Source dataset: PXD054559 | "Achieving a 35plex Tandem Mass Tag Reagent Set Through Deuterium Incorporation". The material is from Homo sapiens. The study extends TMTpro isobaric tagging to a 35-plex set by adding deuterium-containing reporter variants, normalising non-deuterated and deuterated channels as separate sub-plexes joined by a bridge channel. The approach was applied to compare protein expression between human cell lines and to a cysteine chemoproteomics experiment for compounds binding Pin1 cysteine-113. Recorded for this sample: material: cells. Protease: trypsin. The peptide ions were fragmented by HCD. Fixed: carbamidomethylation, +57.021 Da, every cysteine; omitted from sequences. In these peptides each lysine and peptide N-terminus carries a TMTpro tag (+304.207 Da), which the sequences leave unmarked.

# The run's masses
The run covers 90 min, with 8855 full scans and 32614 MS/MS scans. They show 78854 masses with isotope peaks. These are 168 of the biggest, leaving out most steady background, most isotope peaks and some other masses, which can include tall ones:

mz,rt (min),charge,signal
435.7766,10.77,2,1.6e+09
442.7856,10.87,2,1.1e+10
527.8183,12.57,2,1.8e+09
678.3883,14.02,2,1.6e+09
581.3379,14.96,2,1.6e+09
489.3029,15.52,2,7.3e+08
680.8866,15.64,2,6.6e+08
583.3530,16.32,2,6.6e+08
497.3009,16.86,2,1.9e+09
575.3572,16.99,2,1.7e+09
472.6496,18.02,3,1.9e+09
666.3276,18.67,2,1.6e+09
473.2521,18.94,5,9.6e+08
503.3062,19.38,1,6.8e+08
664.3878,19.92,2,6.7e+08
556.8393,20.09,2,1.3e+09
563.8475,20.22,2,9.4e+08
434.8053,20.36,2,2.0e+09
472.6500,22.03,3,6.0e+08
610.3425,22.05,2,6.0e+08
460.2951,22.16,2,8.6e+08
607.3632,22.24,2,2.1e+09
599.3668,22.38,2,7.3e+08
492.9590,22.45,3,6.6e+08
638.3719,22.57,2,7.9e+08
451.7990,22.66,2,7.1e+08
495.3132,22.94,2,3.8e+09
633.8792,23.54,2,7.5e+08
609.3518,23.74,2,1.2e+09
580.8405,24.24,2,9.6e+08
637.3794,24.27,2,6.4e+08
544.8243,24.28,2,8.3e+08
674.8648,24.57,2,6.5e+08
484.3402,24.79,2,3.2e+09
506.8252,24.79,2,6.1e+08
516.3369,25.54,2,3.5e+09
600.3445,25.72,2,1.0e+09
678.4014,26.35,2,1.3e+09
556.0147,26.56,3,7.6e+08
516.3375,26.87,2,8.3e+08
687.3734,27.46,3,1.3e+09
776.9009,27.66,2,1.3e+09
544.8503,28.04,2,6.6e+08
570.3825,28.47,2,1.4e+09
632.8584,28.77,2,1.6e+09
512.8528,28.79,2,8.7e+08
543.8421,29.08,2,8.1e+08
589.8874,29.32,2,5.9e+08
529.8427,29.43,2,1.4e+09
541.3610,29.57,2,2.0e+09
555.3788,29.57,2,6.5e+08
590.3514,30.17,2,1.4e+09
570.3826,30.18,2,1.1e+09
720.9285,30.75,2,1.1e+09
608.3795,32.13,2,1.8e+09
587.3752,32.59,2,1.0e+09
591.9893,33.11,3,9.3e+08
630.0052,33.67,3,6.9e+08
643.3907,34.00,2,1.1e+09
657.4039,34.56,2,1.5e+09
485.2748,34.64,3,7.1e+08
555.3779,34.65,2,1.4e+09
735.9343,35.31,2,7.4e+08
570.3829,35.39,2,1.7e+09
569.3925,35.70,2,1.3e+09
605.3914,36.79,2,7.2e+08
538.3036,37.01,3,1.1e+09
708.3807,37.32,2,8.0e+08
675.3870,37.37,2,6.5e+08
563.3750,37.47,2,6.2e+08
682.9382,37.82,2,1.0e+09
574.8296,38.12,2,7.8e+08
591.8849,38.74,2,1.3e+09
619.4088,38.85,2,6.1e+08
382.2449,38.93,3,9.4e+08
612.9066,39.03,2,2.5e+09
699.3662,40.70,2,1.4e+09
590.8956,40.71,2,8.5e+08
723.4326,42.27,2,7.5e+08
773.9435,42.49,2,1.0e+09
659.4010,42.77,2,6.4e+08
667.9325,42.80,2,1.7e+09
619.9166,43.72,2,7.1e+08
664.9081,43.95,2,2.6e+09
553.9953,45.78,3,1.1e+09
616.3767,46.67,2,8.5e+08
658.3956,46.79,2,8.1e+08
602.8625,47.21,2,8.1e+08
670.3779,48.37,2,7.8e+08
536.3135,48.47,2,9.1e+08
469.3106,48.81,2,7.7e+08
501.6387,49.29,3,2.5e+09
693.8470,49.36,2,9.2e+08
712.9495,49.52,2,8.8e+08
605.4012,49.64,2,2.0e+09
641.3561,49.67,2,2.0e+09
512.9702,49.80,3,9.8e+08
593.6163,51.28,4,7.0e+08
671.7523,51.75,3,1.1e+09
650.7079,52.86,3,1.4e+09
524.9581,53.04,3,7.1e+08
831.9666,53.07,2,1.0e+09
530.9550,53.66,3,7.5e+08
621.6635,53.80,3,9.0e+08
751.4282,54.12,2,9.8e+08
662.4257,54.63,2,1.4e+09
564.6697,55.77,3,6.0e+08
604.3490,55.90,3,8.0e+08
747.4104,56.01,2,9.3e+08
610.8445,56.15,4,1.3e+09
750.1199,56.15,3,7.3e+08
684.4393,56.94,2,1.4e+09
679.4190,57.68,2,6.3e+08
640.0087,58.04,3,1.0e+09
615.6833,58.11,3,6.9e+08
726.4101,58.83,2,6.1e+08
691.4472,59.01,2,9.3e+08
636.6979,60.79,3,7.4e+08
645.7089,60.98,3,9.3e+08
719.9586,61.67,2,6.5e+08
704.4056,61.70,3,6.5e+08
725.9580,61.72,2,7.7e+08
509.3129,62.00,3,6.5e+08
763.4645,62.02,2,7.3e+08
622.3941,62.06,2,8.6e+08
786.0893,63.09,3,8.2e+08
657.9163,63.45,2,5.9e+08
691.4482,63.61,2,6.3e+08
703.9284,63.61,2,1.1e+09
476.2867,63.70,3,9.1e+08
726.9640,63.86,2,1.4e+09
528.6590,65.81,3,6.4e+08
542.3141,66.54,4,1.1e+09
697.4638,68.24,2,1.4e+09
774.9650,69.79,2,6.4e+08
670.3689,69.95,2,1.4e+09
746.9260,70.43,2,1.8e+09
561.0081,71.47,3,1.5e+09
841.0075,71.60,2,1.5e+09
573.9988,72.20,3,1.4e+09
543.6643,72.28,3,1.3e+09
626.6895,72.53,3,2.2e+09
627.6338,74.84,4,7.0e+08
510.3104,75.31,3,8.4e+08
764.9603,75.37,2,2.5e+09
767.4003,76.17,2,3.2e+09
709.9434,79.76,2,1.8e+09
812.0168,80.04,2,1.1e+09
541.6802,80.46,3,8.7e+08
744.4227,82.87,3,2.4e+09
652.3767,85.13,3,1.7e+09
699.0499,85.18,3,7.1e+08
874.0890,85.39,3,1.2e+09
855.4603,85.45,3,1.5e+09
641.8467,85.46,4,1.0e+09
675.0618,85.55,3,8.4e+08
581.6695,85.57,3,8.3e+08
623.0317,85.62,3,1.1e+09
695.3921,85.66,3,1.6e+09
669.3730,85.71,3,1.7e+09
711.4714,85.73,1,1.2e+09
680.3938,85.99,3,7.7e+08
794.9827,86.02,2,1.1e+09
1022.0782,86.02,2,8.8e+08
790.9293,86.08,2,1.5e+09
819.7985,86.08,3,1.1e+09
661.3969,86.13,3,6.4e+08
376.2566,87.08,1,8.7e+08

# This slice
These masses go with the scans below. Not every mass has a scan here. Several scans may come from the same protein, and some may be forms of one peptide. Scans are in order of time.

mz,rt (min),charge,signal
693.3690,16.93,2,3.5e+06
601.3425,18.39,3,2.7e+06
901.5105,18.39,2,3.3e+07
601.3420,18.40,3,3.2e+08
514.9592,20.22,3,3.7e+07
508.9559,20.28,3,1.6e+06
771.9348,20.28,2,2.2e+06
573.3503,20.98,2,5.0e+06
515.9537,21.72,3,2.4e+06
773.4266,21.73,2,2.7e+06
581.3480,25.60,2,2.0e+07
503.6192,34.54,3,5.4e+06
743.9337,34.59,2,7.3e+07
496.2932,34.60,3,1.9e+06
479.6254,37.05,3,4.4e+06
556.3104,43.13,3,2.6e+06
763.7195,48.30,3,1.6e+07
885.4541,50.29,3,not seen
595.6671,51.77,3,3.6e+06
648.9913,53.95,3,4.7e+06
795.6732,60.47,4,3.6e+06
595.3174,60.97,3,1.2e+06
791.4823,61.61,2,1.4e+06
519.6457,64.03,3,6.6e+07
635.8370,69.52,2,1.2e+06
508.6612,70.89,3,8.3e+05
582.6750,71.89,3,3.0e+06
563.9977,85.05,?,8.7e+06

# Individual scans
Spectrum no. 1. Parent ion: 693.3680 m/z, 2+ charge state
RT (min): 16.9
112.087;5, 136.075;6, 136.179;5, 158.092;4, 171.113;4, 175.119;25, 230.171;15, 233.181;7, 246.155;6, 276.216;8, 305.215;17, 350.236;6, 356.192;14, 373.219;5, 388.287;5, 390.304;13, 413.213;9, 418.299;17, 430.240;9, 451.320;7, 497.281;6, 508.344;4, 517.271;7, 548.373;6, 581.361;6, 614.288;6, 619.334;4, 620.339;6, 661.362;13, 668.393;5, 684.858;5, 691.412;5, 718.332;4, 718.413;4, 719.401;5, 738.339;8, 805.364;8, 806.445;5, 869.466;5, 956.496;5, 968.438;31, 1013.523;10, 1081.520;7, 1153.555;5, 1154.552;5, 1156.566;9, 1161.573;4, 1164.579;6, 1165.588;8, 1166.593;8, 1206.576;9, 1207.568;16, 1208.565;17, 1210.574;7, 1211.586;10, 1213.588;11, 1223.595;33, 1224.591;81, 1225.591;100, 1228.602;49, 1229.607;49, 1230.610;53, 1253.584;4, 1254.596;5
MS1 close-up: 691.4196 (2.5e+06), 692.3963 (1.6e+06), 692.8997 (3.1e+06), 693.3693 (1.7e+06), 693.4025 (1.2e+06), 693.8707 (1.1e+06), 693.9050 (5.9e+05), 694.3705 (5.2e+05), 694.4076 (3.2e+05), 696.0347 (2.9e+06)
Candidate peptides:
1. IYSSNSGPTR (confident, 99%)
Source protein: Phosphatidylinositol 3,4,5-trisphosphate 3-phosphatase and dual-specificity protein phosphatase PTEN (PTEN, P60484)
Peak assignments:
- R-NH3 immonium, 112.087
- Y immonium, 136.075
- y1-NH3, 158.092
- y1, 175.119
- cleaved tag, 305.215
- y3-NH3, 356.192
- y3, 373.219
- a1, 390.304
- y4-NH3, 413.213
- b1, 418.299
- y4, 430.240
- y5, 517.271
- b2, 581.361
- y6-NH3, 614.288
- b3, 668.393
- precursor-NH3^2, 684.858
- b5, 869.466
- b6, 956.496
- y9, 968.438
- b7, 1013.523

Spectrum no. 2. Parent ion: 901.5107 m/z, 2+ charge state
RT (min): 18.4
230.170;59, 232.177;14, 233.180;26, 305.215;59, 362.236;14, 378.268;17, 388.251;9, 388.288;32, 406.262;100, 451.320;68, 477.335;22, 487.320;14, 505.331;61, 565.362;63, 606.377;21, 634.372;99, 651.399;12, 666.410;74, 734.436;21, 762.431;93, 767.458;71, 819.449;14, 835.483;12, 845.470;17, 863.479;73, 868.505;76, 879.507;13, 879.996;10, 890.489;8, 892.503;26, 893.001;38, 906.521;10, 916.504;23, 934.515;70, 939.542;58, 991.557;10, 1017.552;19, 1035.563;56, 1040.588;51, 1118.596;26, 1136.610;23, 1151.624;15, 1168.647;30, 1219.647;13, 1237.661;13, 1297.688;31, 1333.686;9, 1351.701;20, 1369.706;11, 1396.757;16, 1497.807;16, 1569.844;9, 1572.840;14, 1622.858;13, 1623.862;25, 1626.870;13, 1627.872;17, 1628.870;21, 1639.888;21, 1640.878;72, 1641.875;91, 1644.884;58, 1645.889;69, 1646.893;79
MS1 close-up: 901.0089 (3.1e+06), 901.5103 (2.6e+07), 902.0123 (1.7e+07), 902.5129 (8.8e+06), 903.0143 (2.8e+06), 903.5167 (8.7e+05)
Candidate peptides:
1. TVEQTATTTNK (confident, 99%)
Source protein: U2 small nuclear ribonucleoprotein B'' (SNRPB2, P08579)
Peak assignments:
- cleaved tag, 305.215
- a1, 378.268
- b1, 406.262
- y1, 451.320
- a2, 477.335
- b2-H2O, 487.320
- b2, 505.331
- y2, 565.362
- a3, 606.377
- b3, 634.372
- y3, 666.410
- a4, 734.436
- b4, 762.431
- y4, 767.458
- a5, 835.483
- b5-H2O, 845.470
- b5, 863.479
- y5, 868.505
- precursor-H2O^2, 892.503
- precursor-NH3^2, 893.001
- a6, 906.521
- b6-H2O, 916.504
- b6, 934.515
- y6, 939.542
- b7-H2O, 1017.552
- b7, 1035.563
- y7, 1040.588
- b8-H2O, 1118.596
- b8, 1136.610
- y8-NH3, 1151.624
- y8, 1168.647
- b9-H2O, 1219.647
- b9, 1237.661
- y9, 1297.688
- b10-H2O, 1333.686
- b10, 1351.701
- y10, 1396.757

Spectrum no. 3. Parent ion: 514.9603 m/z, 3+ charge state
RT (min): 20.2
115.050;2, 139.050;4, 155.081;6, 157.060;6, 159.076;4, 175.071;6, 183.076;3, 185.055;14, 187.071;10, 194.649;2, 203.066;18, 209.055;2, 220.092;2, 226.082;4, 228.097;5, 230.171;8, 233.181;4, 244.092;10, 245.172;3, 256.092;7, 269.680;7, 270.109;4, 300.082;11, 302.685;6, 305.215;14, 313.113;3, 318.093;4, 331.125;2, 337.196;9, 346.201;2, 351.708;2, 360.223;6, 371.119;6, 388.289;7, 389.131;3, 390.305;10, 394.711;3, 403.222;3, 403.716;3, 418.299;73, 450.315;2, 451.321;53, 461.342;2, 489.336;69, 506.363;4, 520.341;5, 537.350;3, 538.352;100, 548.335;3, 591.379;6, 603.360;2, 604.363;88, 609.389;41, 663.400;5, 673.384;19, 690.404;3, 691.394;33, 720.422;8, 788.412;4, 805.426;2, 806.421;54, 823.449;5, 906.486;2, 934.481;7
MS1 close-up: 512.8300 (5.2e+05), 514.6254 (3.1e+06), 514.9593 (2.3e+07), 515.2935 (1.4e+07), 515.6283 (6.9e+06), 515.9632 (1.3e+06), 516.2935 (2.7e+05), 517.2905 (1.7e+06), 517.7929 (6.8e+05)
Candidate peptides:
1. LADSDQASK (confident, 99%)
Source protein: Nuclear mitotic apparatus protein 1 (NUMA1, Q14980)
Peak assignments:
- int AS, 159.076
- int DS-CO, 175.071
- int DS-H2O, 185.055
- int AD, 187.071
- int DS, 203.066
- int DQ, 244.092
- y2^2, 269.680
- int DSD-H2O, 300.082
- cleaved tag, 305.215
- int SDQ-H2O, 313.113
- int DSD, 318.093
- int SDQ, 331.125
- y4-H2O^2, 360.223
- int ADSD, 389.131
- a1, 390.305
- b1, 418.299
- y1, 451.321
- a2, 461.342
- b2, 489.336
- y2-H2O, 520.341
- y2, 538.352
- y3-H2O, 591.379
- b3, 604.363
- y3, 609.389
- a4, 663.400
- b4-H2O, 673.384
- b4, 691.394
- y4-NH3, 720.422
- b5-H2O, 788.412
- b5, 806.421
- a6, 906.486
- b6, 934.481

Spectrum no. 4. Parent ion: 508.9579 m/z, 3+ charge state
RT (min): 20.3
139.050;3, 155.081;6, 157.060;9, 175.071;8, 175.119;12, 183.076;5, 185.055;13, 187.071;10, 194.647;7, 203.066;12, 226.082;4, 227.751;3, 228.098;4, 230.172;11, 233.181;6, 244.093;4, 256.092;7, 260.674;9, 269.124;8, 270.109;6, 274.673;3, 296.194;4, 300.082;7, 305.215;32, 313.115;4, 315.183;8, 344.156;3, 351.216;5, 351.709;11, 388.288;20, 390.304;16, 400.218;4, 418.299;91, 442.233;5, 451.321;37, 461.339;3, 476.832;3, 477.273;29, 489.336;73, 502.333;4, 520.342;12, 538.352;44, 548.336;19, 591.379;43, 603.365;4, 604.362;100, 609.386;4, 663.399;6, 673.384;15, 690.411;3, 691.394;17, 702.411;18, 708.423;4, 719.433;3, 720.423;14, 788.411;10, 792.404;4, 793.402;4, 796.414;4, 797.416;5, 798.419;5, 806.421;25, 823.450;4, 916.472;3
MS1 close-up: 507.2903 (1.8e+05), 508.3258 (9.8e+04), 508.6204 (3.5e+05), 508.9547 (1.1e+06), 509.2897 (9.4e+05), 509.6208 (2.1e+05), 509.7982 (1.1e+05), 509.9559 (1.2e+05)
Candidate peptides: unknown

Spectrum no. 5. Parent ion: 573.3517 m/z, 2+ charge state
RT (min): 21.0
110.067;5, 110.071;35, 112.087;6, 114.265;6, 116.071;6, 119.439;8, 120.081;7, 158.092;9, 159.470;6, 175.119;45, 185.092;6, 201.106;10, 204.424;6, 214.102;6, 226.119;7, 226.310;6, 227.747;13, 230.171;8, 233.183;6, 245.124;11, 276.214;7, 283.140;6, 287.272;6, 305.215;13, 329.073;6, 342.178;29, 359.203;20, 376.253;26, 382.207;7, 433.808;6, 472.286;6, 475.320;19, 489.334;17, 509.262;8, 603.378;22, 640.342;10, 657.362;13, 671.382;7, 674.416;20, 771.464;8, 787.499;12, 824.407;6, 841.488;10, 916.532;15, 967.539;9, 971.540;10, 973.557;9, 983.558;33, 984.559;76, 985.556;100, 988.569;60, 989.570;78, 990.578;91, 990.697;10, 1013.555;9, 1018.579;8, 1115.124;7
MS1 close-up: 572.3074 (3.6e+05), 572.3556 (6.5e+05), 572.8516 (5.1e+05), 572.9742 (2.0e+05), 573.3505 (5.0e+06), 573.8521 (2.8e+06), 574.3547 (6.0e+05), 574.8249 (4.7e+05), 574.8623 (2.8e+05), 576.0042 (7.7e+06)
Candidate peptides:
1. AVQALPSR (confident, 98%)
Source protein: Syntaxin-16 (STX16, O14662)
Peak assignments:
- R-NH3 immonium, 112.087
- y1-NH3, 158.092
- y1, 175.119
- y2-NH3, 245.124
- cleaved tag, 305.215
- y3-NH3, 342.178
- y3, 359.203
- b1, 376.253
- y4, 472.286
- b2, 475.320
- b3, 603.378
- y6, 671.382
- b4, 674.416
- b5, 787.499

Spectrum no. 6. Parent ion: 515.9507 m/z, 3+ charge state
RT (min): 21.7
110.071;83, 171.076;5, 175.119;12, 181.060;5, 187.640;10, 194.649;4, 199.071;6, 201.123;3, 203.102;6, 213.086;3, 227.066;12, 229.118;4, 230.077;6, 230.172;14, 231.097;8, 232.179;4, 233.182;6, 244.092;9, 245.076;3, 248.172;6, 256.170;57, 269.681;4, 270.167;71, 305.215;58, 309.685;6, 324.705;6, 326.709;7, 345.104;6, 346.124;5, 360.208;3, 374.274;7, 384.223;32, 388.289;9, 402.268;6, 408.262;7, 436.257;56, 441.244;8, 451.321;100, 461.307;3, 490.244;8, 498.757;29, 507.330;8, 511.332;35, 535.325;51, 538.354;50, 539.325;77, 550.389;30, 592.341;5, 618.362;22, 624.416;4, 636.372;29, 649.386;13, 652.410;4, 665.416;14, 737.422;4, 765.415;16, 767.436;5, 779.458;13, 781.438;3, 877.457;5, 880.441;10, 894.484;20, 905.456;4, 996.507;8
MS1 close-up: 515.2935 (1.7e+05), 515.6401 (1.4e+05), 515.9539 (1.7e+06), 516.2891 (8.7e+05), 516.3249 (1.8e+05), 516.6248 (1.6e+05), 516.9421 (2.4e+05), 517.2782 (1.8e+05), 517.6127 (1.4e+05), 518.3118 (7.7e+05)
Candidate peptides:
1. MVTEDQSK (confident, 99%)
Source protein: Large ribosomal subunit protein mL39 (MRPL39, Q9NYK5)
Peak assignments:
- y2^2, 269.681
- cleaved tag, 305.215
- y3-H2O^2, 324.705
- int TED, 346.124
- a1, 408.262
- b1, 436.257
- y1, 451.321
- a2, 507.330
- b2, 535.325
- y2, 538.354
- b3-H2O, 618.362
- b3, 636.372
- y3-NH3, 649.386
- a4, 737.422
- b4, 765.415
- y4, 781.438
- b5, 880.441

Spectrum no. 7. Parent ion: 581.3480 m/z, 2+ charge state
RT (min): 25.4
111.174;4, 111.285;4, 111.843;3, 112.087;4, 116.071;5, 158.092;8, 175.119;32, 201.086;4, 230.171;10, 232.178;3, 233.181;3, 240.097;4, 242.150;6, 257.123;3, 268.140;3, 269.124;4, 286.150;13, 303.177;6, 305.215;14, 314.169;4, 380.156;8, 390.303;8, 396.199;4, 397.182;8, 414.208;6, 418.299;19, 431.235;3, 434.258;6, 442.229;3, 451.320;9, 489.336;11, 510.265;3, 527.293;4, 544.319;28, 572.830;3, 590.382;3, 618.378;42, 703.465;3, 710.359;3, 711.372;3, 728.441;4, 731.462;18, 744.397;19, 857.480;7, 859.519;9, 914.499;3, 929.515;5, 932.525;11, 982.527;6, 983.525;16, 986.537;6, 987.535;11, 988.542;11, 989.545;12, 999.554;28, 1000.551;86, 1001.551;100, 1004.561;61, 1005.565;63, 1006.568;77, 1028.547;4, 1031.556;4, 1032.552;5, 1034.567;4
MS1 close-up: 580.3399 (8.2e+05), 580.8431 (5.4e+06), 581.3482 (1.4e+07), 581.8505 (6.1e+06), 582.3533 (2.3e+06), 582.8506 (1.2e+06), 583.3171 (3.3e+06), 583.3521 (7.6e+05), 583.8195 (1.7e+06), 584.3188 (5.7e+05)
Candidate peptides:
1. IAELQQR (probable, 95%)
Source protein: Nuclear mitotic apparatus protein 1 (NUMA1, Q14980) (or a close relative)
Peak assignments:
- R-NH3 immonium, 112.087
- y1-NH3, 158.092
- y1, 175.119
- y2-NH3, 286.150
- y2, 303.177
- cleaved tag, 305.215
- int AEL, 314.169
- a1, 390.303
- y3-NH3, 414.208
- b1, 418.299
- y3, 431.235
- int AELQ, 442.229
- b2, 489.336
- y4-NH3, 527.293
- y4, 544.319
- precursor-NH3^2, 572.830
- a3, 590.382
- b3, 618.378
- a4, 703.465
- b4, 731.462
- y6, 744.397
- b5, 859.519

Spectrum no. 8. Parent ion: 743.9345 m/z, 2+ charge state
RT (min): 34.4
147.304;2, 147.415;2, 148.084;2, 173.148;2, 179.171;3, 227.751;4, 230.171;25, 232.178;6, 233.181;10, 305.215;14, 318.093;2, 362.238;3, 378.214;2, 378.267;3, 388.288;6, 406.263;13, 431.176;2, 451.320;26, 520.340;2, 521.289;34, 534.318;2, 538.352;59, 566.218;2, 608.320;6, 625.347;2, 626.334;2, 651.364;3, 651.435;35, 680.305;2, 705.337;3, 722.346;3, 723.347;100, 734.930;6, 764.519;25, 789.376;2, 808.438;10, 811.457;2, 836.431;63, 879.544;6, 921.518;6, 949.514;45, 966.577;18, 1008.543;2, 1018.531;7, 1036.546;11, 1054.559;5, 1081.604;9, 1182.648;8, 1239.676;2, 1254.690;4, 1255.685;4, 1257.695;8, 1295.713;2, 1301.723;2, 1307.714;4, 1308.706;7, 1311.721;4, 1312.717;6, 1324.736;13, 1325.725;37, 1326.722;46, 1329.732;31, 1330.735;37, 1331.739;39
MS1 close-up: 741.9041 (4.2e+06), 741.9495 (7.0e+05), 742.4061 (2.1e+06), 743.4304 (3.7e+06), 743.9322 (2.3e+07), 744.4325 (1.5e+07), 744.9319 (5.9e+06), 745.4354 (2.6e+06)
Candidate peptides:
1. TDSDIISK (confident, 99%)
Source protein: U2 small nuclear ribonucleoprotein B'' (SNRPB2, P08579)
Peak assignments:
- cleaved tag, 305.215
- int DSD, 318.093
- a1, 378.267
- b1, 406.263
- int DSDI, 431.176
- y1, 451.320
- y2-H2O, 520.340
- b2, 521.289
- y2, 538.352
- b3, 608.320
- y3, 651.435
- b4-H2O, 705.337
- b4, 723.347
- precursor-H2O^2, 734.930
- y4, 764.519
- a5, 808.438
- b5, 836.431
- y5, 879.544
- a6, 921.518
- b6, 949.514
- y6, 966.577
- b7-H2O, 1018.531
- b7, 1036.546
- y7, 1081.604

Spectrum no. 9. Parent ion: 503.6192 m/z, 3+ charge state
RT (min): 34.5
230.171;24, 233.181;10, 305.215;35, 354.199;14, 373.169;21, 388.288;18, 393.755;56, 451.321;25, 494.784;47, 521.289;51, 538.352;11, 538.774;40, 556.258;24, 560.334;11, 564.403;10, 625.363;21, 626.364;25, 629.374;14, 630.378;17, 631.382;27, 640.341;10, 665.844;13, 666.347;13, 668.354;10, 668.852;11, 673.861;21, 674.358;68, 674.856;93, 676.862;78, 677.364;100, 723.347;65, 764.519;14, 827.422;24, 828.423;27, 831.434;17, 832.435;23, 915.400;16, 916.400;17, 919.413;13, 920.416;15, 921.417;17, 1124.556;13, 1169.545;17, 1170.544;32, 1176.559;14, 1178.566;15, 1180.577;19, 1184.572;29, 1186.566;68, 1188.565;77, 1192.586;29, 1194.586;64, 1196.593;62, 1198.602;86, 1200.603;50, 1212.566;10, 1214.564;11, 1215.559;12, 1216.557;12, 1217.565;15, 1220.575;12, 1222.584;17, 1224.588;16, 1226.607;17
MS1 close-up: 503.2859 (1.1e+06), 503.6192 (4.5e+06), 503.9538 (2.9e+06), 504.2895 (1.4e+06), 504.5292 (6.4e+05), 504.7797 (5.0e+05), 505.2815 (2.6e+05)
Candidate peptides:
1. TDSDIISK + a sodium ion in place of a proton (+21.982 Da) (site open) (unlikely, 30%)
2. another sequence or form (likely, 70%)
Source protein: U2 small nuclear ribonucleoprotein B'' (SNRPB2, P08579), if the peptide is right
Peak assignments:
- cleaved tag, 305.215
- y1, 451.321
- y6^2, 494.784
- b2, 521.289
- y2, 538.352
- y4, 764.519

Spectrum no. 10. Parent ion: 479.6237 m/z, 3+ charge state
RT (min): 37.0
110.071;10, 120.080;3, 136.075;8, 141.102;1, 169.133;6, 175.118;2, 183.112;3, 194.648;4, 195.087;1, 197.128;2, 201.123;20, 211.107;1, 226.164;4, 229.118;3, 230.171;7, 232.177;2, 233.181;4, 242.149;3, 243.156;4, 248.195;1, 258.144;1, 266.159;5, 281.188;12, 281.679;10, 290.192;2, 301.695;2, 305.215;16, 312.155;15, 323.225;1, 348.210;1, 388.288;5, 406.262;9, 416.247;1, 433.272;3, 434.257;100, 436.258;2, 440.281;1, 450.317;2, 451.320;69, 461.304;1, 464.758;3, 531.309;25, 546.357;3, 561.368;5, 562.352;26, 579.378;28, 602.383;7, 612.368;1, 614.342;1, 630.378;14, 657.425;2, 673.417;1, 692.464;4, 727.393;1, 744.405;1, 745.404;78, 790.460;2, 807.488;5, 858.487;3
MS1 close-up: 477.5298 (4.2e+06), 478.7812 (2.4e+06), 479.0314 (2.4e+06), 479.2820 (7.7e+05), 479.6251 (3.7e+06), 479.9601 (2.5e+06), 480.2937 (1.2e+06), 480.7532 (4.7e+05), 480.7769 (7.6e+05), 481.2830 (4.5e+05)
Candidate peptides:
1. EPVDLQK (confident, 99%)
Source protein: Zinc finger protein 148 (ZNF148, Q9UQR1)
Peak assignments:
- int PV-CO, 169.133
- int PV, 197.128
- int DL-CO, 201.123
- y1^2, 226.164
- int DL, 229.118
- int LQ, 242.149
- y2-NH3^2, 281.679
- y2^2, 290.192
- cleaved tag, 305.215
- int PVD, 312.155
- a1, 406.262
- b1, 434.257
- y1, 451.320
- b2, 531.309
- y2-H2O, 561.368
- y2-NH3, 562.352
- y2, 579.378
- a3, 602.383
- b3-H2O, 612.368
- b3, 630.378
- y3, 692.464
- b4-H2O, 727.393
- b4, 745.404
- y4-NH3, 790.460
- y4, 807.488
- b5, 858.487

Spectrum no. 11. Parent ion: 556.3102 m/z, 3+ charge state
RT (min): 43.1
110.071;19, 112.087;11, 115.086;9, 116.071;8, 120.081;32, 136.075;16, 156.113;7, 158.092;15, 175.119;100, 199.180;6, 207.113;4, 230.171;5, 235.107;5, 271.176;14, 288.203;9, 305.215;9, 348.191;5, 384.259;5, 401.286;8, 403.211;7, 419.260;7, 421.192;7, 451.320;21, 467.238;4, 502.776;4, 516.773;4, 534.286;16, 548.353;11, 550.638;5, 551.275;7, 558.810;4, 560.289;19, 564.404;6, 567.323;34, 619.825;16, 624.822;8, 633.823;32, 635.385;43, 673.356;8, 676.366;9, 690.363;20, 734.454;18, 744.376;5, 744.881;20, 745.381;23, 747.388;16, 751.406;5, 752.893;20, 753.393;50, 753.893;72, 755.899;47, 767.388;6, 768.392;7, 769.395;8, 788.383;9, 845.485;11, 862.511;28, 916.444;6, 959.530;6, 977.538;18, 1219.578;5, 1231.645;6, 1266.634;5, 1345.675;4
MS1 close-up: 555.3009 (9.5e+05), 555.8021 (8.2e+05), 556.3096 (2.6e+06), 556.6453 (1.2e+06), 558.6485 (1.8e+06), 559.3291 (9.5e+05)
Candidate peptides:
1. NDRDQVSFLIR (confident, 99%)
Source protein: ATP-dependent DNA helicase Q5 (RECQL5, O94762)
Peak assignments:
- R-NH3 immonium, 112.087
- F immonium, 120.081
- y1-NH3, 158.092
- y1, 175.119
- int SF-CO, 207.113
- int SF, 235.107
- y2-NH3, 271.176
- y2, 288.203
- cleaved tag, 305.215
- int SFL, 348.191
- y3-NH3, 384.259
- y3, 401.286
- b4^2, 403.211
- b1, 419.260
- b5^2, 467.238
- b6^2, 516.773
- b2, 534.286
- y4, 548.353
- precursor-NH3^3, 550.638
- y9-NH3^2, 558.810
- b7^2, 560.289
- y9^2, 567.323
- b8-H2O^2, 624.822
- b8^2, 633.823
- y5, 635.385
- b3-NH3, 673.356
- b9^2, 690.363
- y6, 734.454
- b4-NH3, 788.383
- y7-NH3, 845.485
- y7, 862.511
- b5-NH3, 916.444
- y8-H2O, 959.530
- y8, 977.538
- y10-NH3, 1231.645
- b8, 1266.634

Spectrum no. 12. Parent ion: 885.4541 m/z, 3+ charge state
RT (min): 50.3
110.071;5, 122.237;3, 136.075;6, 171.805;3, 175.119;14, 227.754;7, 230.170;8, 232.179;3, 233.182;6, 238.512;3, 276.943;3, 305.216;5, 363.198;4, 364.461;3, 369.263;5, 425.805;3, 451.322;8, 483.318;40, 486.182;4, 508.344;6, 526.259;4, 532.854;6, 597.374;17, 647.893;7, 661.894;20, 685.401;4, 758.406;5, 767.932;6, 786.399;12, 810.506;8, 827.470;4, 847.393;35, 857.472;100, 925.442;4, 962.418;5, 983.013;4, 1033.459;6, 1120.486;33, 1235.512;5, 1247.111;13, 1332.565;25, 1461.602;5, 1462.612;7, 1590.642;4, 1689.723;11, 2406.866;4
Candidate peptides:
1. KLDVEEPDSAN(+0.98)SSFYSTR (confident, 99%)
Source protein: Nuclear mitotic apparatus protein 1 (NUMA1, Q14980)
Peak assignments:
- Y immonium, 136.075
- y1, 175.119
- cleaved tag, 305.216
- y3, 363.198
- b1^2, 369.263
- b2^2, 425.805
- b3^2, 483.318
- int PDSAN(+0.98), 486.182
- y4, 526.259
- b4^2, 532.854
- b5^2, 597.374
- b6^2, 661.894
- b8^2, 767.932
- y7, 847.393
- y8, 962.418
- b13-NH3^2, 983.013
- y9, 1033.459
- y10, 1120.486
- y11, 1235.512
- y12, 1332.565
- y13, 1461.602
- y13+i, 1462.612
- y14, 1590.642
- y15, 1689.723

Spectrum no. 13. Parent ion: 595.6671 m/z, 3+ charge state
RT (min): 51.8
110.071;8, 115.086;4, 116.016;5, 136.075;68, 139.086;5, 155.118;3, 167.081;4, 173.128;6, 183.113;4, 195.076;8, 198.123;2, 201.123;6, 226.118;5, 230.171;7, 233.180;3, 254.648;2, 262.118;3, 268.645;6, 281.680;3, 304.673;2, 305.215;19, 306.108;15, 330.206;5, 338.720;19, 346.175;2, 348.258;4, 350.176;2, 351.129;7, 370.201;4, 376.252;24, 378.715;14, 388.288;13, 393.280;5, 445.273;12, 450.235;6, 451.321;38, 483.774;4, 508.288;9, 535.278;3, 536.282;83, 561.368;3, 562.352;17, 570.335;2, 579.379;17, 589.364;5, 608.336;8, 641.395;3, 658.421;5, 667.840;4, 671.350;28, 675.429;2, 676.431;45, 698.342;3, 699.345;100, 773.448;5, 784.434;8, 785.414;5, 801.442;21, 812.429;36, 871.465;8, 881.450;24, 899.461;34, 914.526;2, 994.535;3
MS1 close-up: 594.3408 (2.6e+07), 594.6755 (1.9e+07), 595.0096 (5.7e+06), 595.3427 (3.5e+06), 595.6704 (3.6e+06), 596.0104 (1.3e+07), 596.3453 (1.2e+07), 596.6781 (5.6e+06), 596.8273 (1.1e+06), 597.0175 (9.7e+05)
Candidate peptides: not identified

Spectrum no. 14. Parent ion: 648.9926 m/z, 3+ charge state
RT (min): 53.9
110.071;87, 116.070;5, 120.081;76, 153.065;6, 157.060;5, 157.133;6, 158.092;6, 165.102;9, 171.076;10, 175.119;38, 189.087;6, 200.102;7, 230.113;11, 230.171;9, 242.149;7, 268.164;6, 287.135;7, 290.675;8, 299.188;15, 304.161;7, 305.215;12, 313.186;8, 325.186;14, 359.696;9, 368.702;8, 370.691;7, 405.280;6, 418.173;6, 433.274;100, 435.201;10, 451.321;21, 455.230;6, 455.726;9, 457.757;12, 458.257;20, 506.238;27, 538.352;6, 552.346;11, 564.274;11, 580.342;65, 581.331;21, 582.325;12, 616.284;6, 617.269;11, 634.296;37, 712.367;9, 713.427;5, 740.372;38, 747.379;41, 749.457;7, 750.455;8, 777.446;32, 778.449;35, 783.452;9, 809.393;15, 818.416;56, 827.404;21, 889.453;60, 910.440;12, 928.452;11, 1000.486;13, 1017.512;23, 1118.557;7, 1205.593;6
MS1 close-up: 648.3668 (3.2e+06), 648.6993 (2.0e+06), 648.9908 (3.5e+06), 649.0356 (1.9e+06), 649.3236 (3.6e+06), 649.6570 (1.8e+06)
Candidate peptides:
1. QFCSTQAALQAMER (confident, 99%)
Source protein: Nuclear mitotic apparatus protein 1 (NUMA1, Q14980)
Peak assignments:
- F immonium, 120.081
- y1-NH3, 158.092
- int ST-H2O, 171.076
- y1, 175.119
- int ST, 189.087
- int QA, 200.102
- int TQ, 230.113
- int LQ, 242.149
- y2-NH3, 287.135
- y2, 304.161
- cleaved tag, 305.215
- int ALQ, 313.186
- a1, 405.280
- y3-NH3, 418.173
- b1, 433.274
- y3, 435.201
- y4, 506.238
- a2, 552.346
- b2, 580.342
- y5-H2O, 616.284
- y5-NH3, 617.269
- y5, 634.296
- b3, 740.372
- y6, 747.379
- b4-H2O, 809.393
- y7, 818.416
- b4, 827.404
- y8, 889.453
- b5-H2O, 910.440
- b5, 928.452
- y9-NH3, 1000.486
- y9, 1017.512
- y10, 1118.557
- y11, 1205.593

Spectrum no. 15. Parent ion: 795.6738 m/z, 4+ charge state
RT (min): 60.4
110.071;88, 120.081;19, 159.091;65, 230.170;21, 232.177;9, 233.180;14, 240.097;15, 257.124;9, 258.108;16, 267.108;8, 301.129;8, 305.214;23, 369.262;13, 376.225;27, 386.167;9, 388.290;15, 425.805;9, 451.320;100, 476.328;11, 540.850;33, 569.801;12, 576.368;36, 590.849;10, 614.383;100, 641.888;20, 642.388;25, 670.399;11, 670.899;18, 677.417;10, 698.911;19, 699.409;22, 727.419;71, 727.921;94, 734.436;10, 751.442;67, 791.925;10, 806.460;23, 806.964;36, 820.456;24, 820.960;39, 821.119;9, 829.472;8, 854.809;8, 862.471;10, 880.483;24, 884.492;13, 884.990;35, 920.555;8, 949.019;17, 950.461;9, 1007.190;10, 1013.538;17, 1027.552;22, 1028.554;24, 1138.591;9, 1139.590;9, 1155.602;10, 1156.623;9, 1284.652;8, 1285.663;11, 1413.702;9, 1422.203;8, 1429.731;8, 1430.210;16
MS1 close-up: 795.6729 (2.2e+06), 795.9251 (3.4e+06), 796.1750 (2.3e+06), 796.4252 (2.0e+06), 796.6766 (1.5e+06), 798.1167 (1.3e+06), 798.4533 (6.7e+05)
Candidate peptides:
1. KLTEAMGGGWQQEQFEHYK (confident, 99%)
Source protein: Switch-associated protein 70 (SWAP70, Q9UH65)
Peak assignments:
- H immonium, 110.071
- F immonium, 120.081
- W immonium, 159.091
- int QE-H2O, 240.097
- int QQ, 257.124
- int QE, 258.108
- int EH, 267.108
- int HY, 301.129
- cleaved tag, 305.214
- b1^2, 369.262
- y3^2, 376.225
- int QQE, 386.167
- b2^2, 425.805
- y1, 451.320
- b3^2, 476.328
- b4^2, 540.850
- y6-NH3^2, 569.801
- b5^2, 576.368
- y2, 614.383
- b6^2, 641.888
- b6^2+i, 642.388
- b7^2, 670.399
- b8^2, 698.911
- b8^2+i, 699.409
- b9^2, 727.419
- b9^2+i, 727.921
- y3, 751.442
- b10^2, 820.456
- b10^2+i, 820.960
- y4-H2O, 862.471
- y4, 880.483
- b11^2, 884.492
- y5, 1027.552
- y5+i, 1028.554
- y6-NH3, 1138.591
- y6-NH3+i, 1139.590
- y6, 1155.602
- y7, 1284.652
- y7+i, 1285.663

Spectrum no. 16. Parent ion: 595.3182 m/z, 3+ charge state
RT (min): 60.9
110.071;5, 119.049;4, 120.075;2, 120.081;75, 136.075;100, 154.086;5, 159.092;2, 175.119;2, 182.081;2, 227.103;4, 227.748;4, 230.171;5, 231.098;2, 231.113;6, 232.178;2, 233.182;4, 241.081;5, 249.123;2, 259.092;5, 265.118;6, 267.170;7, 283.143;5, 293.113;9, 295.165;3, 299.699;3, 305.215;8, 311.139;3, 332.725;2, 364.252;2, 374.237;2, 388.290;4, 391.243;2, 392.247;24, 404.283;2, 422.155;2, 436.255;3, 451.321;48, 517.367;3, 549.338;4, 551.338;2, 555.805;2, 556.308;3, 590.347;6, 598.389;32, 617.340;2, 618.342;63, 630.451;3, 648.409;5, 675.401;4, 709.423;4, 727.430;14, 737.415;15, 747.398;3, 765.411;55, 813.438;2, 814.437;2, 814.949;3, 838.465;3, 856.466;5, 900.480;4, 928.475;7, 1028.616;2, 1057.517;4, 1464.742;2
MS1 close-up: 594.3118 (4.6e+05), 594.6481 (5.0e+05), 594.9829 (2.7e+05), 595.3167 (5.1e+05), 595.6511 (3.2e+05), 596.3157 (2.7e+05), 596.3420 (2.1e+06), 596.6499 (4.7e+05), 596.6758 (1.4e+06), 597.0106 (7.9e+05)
Candidate peptides:
1. SPEFYEEFK (confident, 99%)
Source protein: Dedicator of cytokinesis protein 6 (DOCK6, Q96HP0)
Peak assignments:
- F immonium, 120.081
- Y immonium, 136.075
- int PE, 227.103
- int EE-CO, 231.098
- int EE-H2O, 241.081
- int EE, 259.092
- int YE-CO, 265.118
- int FY-CO, 283.143
- int YE, 293.113
- y2^2, 299.699
- cleaved tag, 305.215
- int FY, 311.139
- a1, 364.252
- b1, 392.247
- int YEE, 422.155
- y1, 451.321
- a3, 590.347
- y2, 598.389
- b3, 618.342
- y3-H2O, 709.423
- y3, 727.430
- a4, 737.415
- b4-H2O, 747.398
- b4, 765.411
- y4-H2O, 838.465
- a5, 900.480
- b5, 928.475
- b6, 1057.517

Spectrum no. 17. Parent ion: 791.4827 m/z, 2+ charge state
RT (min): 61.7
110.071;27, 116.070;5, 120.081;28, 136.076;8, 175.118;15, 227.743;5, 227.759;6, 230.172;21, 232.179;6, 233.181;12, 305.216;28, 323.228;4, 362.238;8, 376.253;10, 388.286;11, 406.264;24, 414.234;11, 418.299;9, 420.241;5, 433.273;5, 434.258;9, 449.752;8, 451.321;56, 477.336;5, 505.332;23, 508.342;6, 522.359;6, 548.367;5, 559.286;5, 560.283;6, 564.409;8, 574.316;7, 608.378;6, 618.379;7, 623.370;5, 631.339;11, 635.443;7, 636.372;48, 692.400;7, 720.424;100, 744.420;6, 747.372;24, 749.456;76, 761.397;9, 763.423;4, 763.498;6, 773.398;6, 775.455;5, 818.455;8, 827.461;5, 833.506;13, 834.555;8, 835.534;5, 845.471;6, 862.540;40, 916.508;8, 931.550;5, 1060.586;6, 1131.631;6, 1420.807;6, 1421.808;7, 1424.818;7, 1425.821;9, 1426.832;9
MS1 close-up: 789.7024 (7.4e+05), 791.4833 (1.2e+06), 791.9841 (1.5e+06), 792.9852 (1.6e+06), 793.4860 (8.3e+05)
Candidate peptides:
1. TVMLIPGDK (confident, 99%)
Source protein: BRCA2 and CDKN1A-interacting protein (BCCIP, Q9P287)
Peak assignments:
- cleaved tag, 305.216
- b1, 406.264
- y1, 451.321
- a2, 477.336
- b2, 505.332
- a3, 608.378
- y3, 623.370
- b3, 636.372
- y4, 720.424
- b4, 749.456
- y5, 833.506
- b5, 862.540

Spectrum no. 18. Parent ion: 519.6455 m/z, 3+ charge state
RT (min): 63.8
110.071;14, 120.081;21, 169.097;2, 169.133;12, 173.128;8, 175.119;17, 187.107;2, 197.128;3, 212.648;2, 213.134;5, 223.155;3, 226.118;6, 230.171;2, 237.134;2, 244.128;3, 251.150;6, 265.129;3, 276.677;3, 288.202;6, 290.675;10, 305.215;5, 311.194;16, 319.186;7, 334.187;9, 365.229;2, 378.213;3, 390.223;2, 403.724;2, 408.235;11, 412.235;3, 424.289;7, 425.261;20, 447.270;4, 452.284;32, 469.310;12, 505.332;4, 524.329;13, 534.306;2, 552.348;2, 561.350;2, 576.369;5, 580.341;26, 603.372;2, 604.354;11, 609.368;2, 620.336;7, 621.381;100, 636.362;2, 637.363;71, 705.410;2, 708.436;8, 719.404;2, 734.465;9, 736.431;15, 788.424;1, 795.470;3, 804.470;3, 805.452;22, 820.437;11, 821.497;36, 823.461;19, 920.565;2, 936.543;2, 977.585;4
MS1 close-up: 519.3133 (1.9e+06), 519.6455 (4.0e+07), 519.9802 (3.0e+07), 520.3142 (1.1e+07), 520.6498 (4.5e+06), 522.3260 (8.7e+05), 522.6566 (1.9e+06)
Candidate peptides:
1. FQGVSLPVHLR (confident, 99%)
Source protein: Large ribosomal subunit protein mL39 (MRPL39, Q9NYK5)
Peak assignments:
- H immonium, 110.071
- F immonium, 120.081
- int VS-H2O, 169.097
- int PV-CO, 169.133
- y1, 175.119
- int VS, 187.107
- int PV, 197.128
- y3^2, 213.134
- int HL-CO, 223.155
- int GVS-H2O, 226.118
- int VH, 237.134
- int GVS, 244.128
- int HL, 251.150
- y2, 288.202
- cleaved tag, 305.215
- y5^2, 311.194
- int PVH, 334.187
- y3-NH3, 408.235
- a1, 424.289
- y3, 425.261
- int LPVH, 447.270
- b1, 452.284
- y4, 524.329
- a2, 552.348
- b2, 580.341
- y5-NH3, 604.354
- a3, 609.368
- b3-NH3, 620.336
- y5, 621.381
- b3, 637.363
- a4, 708.436
- b4-NH3, 719.404
- y6, 734.465
- b4, 736.431
- a5, 795.470
- y7-NH3, 804.470
- b5-H2O, 805.452
- y7, 821.497
- b5, 823.461
- y8, 920.565
- b6, 936.543
- y9, 977.585

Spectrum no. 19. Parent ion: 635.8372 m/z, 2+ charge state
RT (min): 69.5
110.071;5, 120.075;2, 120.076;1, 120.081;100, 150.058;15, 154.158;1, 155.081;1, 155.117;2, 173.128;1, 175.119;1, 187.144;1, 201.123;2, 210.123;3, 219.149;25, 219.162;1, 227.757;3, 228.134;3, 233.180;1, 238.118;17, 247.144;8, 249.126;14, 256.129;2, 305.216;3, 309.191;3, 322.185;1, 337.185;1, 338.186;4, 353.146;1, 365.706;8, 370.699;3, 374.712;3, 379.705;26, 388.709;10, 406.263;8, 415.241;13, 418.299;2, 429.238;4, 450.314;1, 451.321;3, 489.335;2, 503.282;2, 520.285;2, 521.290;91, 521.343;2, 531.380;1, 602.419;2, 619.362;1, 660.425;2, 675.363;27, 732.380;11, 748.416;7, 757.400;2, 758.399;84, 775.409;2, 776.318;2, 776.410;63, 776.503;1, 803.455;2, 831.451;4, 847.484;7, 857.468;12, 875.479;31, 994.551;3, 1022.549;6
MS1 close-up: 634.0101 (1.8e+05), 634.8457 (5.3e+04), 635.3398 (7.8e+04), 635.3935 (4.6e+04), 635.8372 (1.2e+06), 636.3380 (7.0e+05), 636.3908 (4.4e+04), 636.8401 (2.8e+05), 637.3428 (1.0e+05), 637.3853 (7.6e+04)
Candidate peptides:
1. TDPGTVFVM (confident, 99%)
Source protein: Large ribosomal subunit protein mL39 (MRPL39, Q9NYK5)
Peak assignments:
- F immonium, 120.081
- y1, 150.058
- int PG, 155.081
- int TV-CO, 173.128
- int TV, 201.123
- int VF-CO, 219.149
- int PGT-H2O, 238.118
- int VF, 247.144
- y2, 249.126
- int PGT, 256.129
- cleaved tag, 305.216
- b1, 406.263
- b2-H2O, 503.282
- b2, 521.290
- b4, 675.363
- y7-H2O, 732.380
- a5, 748.416
- b5-H2O, 758.399
- b5, 776.410
- a6, 847.484
- b6-H2O, 857.468
- b6, 875.479
- a7, 994.551
- b7, 1022.549

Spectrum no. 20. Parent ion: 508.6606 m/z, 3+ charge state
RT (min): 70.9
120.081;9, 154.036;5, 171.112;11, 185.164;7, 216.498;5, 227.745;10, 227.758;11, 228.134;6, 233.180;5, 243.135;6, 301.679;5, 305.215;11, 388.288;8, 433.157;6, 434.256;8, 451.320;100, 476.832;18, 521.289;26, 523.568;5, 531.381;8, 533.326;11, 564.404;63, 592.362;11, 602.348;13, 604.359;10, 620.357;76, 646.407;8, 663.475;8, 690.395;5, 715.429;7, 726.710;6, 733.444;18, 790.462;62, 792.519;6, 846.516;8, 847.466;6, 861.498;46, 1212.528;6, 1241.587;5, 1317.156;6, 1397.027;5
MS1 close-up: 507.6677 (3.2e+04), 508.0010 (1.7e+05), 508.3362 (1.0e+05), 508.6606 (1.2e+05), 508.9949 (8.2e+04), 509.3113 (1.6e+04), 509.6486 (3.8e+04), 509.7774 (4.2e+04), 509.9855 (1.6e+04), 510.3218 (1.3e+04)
Candidate peptides:
1. ESVLGAVLK (confident, 99%)
Source protein: Dedicator of cytokinesis protein 6 (DOCK6, Q96HP0)
Peak assignments:
- int LG, 171.112
- int GAV, 228.134
- cleaved tag, 305.215
- b1, 434.256
- y1, 451.320
- b2, 521.289
- y2, 564.404
- a3, 592.362
- b3-H2O, 602.348
- b3, 620.357
- y3, 663.475
- b4-H2O, 715.429
- b4, 733.444
- b5, 790.462
- b6, 861.498

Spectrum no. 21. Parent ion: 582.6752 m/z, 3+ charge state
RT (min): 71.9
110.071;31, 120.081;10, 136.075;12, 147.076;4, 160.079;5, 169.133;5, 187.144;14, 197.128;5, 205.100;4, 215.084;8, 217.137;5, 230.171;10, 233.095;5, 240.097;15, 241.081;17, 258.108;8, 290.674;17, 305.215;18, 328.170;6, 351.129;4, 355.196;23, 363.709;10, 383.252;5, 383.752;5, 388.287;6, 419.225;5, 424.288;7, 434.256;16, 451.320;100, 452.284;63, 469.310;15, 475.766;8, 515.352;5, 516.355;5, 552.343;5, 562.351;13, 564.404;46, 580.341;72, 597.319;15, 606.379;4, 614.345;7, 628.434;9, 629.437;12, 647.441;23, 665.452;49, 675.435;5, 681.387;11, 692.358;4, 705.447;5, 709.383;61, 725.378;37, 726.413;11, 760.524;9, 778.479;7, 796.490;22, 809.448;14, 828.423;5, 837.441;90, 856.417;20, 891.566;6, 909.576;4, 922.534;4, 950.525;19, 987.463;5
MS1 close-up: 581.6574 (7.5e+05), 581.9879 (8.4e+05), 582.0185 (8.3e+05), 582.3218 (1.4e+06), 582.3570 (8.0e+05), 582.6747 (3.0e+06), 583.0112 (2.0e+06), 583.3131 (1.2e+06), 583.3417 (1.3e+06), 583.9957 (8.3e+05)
Candidate peptides:
1. FQEQLMTLK (confident, 99%)
Source protein: Nuclear mitotic apparatus protein 1 (NUMA1, Q14980)
Peak assignments:
- F immonium, 120.081
- int MT-CO, 205.100
- int MT-H2O, 215.084
- int MT, 233.095
- int QE-H2O, 240.097
- int QE, 258.108
- cleaved tag, 305.215
- a1, 424.288
- y1, 451.320
- b1, 452.284
- a2, 552.343
- y2, 564.404
- b2, 580.341
- y3-H2O, 647.441
- y3, 665.452
- a3, 681.387
- b3-NH3, 692.358
- b3, 709.383
- y4-H2O, 778.479
- y4, 796.490
- a4, 809.448
- b4, 837.441
- y5-H2O, 891.566
- y5, 909.576
- a5, 922.534
- b5, 950.525

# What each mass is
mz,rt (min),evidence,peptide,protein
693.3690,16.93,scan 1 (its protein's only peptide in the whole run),IYSSNSGPTR,PTEN (rests on one peptide)
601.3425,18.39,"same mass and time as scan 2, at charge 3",TVEQTATTTNK,SNRPB2
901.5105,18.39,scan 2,TVEQTATTTNK,SNRPB2
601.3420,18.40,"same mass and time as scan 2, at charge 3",TVEQTATTTNK,SNRPB2
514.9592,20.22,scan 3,LADSDQASK,NUMA1
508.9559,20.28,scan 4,unassigned,-
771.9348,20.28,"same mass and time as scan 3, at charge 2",LADSDQASK,NUMA1
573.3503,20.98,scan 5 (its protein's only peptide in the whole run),AVQALPSR,STX16 (rests on one peptide)
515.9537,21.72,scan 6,MVTEDQSK,MRPL39
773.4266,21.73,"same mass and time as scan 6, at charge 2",MVTEDQSK,MRPL39
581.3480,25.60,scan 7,IAELQQR,NUMA1 (or a close relative)
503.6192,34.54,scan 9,"TDSDIISK and a sodium ion in place of a proton (+21.982 Da), position not fixed by the fragments (only a guess)","SNRPB2, if the peptide is right"
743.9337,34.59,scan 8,TDSDIISK,SNRPB2
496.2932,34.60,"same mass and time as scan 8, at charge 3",TDSDIISK,SNRPB2
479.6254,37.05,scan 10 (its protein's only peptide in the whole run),EPVDLQK,ZNF148 (rests on one peptide)
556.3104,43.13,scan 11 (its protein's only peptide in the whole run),NDRDQVSFLIR,RECQL5 (rests on one peptide)
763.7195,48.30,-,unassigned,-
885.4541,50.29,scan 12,KLDVEEPDSAN(+0.98)SSFYSTR,NUMA1
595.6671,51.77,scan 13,unassigned,-
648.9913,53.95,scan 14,QFCSTQAALQAMER,NUMA1
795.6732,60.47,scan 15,KLTEAMGGGWQQEQFEHYK,SWAP70
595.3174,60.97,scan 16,SPEFYEEFK,DOCK6
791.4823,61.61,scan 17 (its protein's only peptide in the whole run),TVMLIPGDK,BCCIP (rests on one peptide)
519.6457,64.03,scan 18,FQGVSLPVHLR,MRPL39
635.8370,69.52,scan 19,TDPGTVFVM,MRPL39
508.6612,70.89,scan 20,ESVLGAVLK,DOCK6
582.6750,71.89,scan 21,FQEQLMTLK,NUMA1
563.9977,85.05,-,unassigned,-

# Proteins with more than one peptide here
- Scans 2 and 8: 2 peptides of U2 small nuclear ribonucleoprotein B'' (SNRPB2, P08579). These scans cover residues 86-93 and 112-122 of its 225 residues. Scan 9 may belong here too.
- Scans 3, 7, 12, 14 and 21: 5 peptides of Nuclear mitotic apparatus protein 1 (NUMA1, Q14980). These scans cover residues 831-839, 959-972, 1558-1566, 1822-1839 and 1920-1926 of its 2115 residues. 1 of the peptides could also come from a close relative.
- Scans 6, 18 and 19: 3 peptides of Large ribosomal subunit protein mL39 (MRPL39, Q9NYK5). These scans cover residues 73-81, 297-307 and 323-330 of its 338 residues.
- Scans 16 and 20: 2 peptides of Dedicator of cytokinesis protein 6 (DOCK6, Q96HP0). These scans cover residues 612-620 and 1410-1418 of its 2047 residues.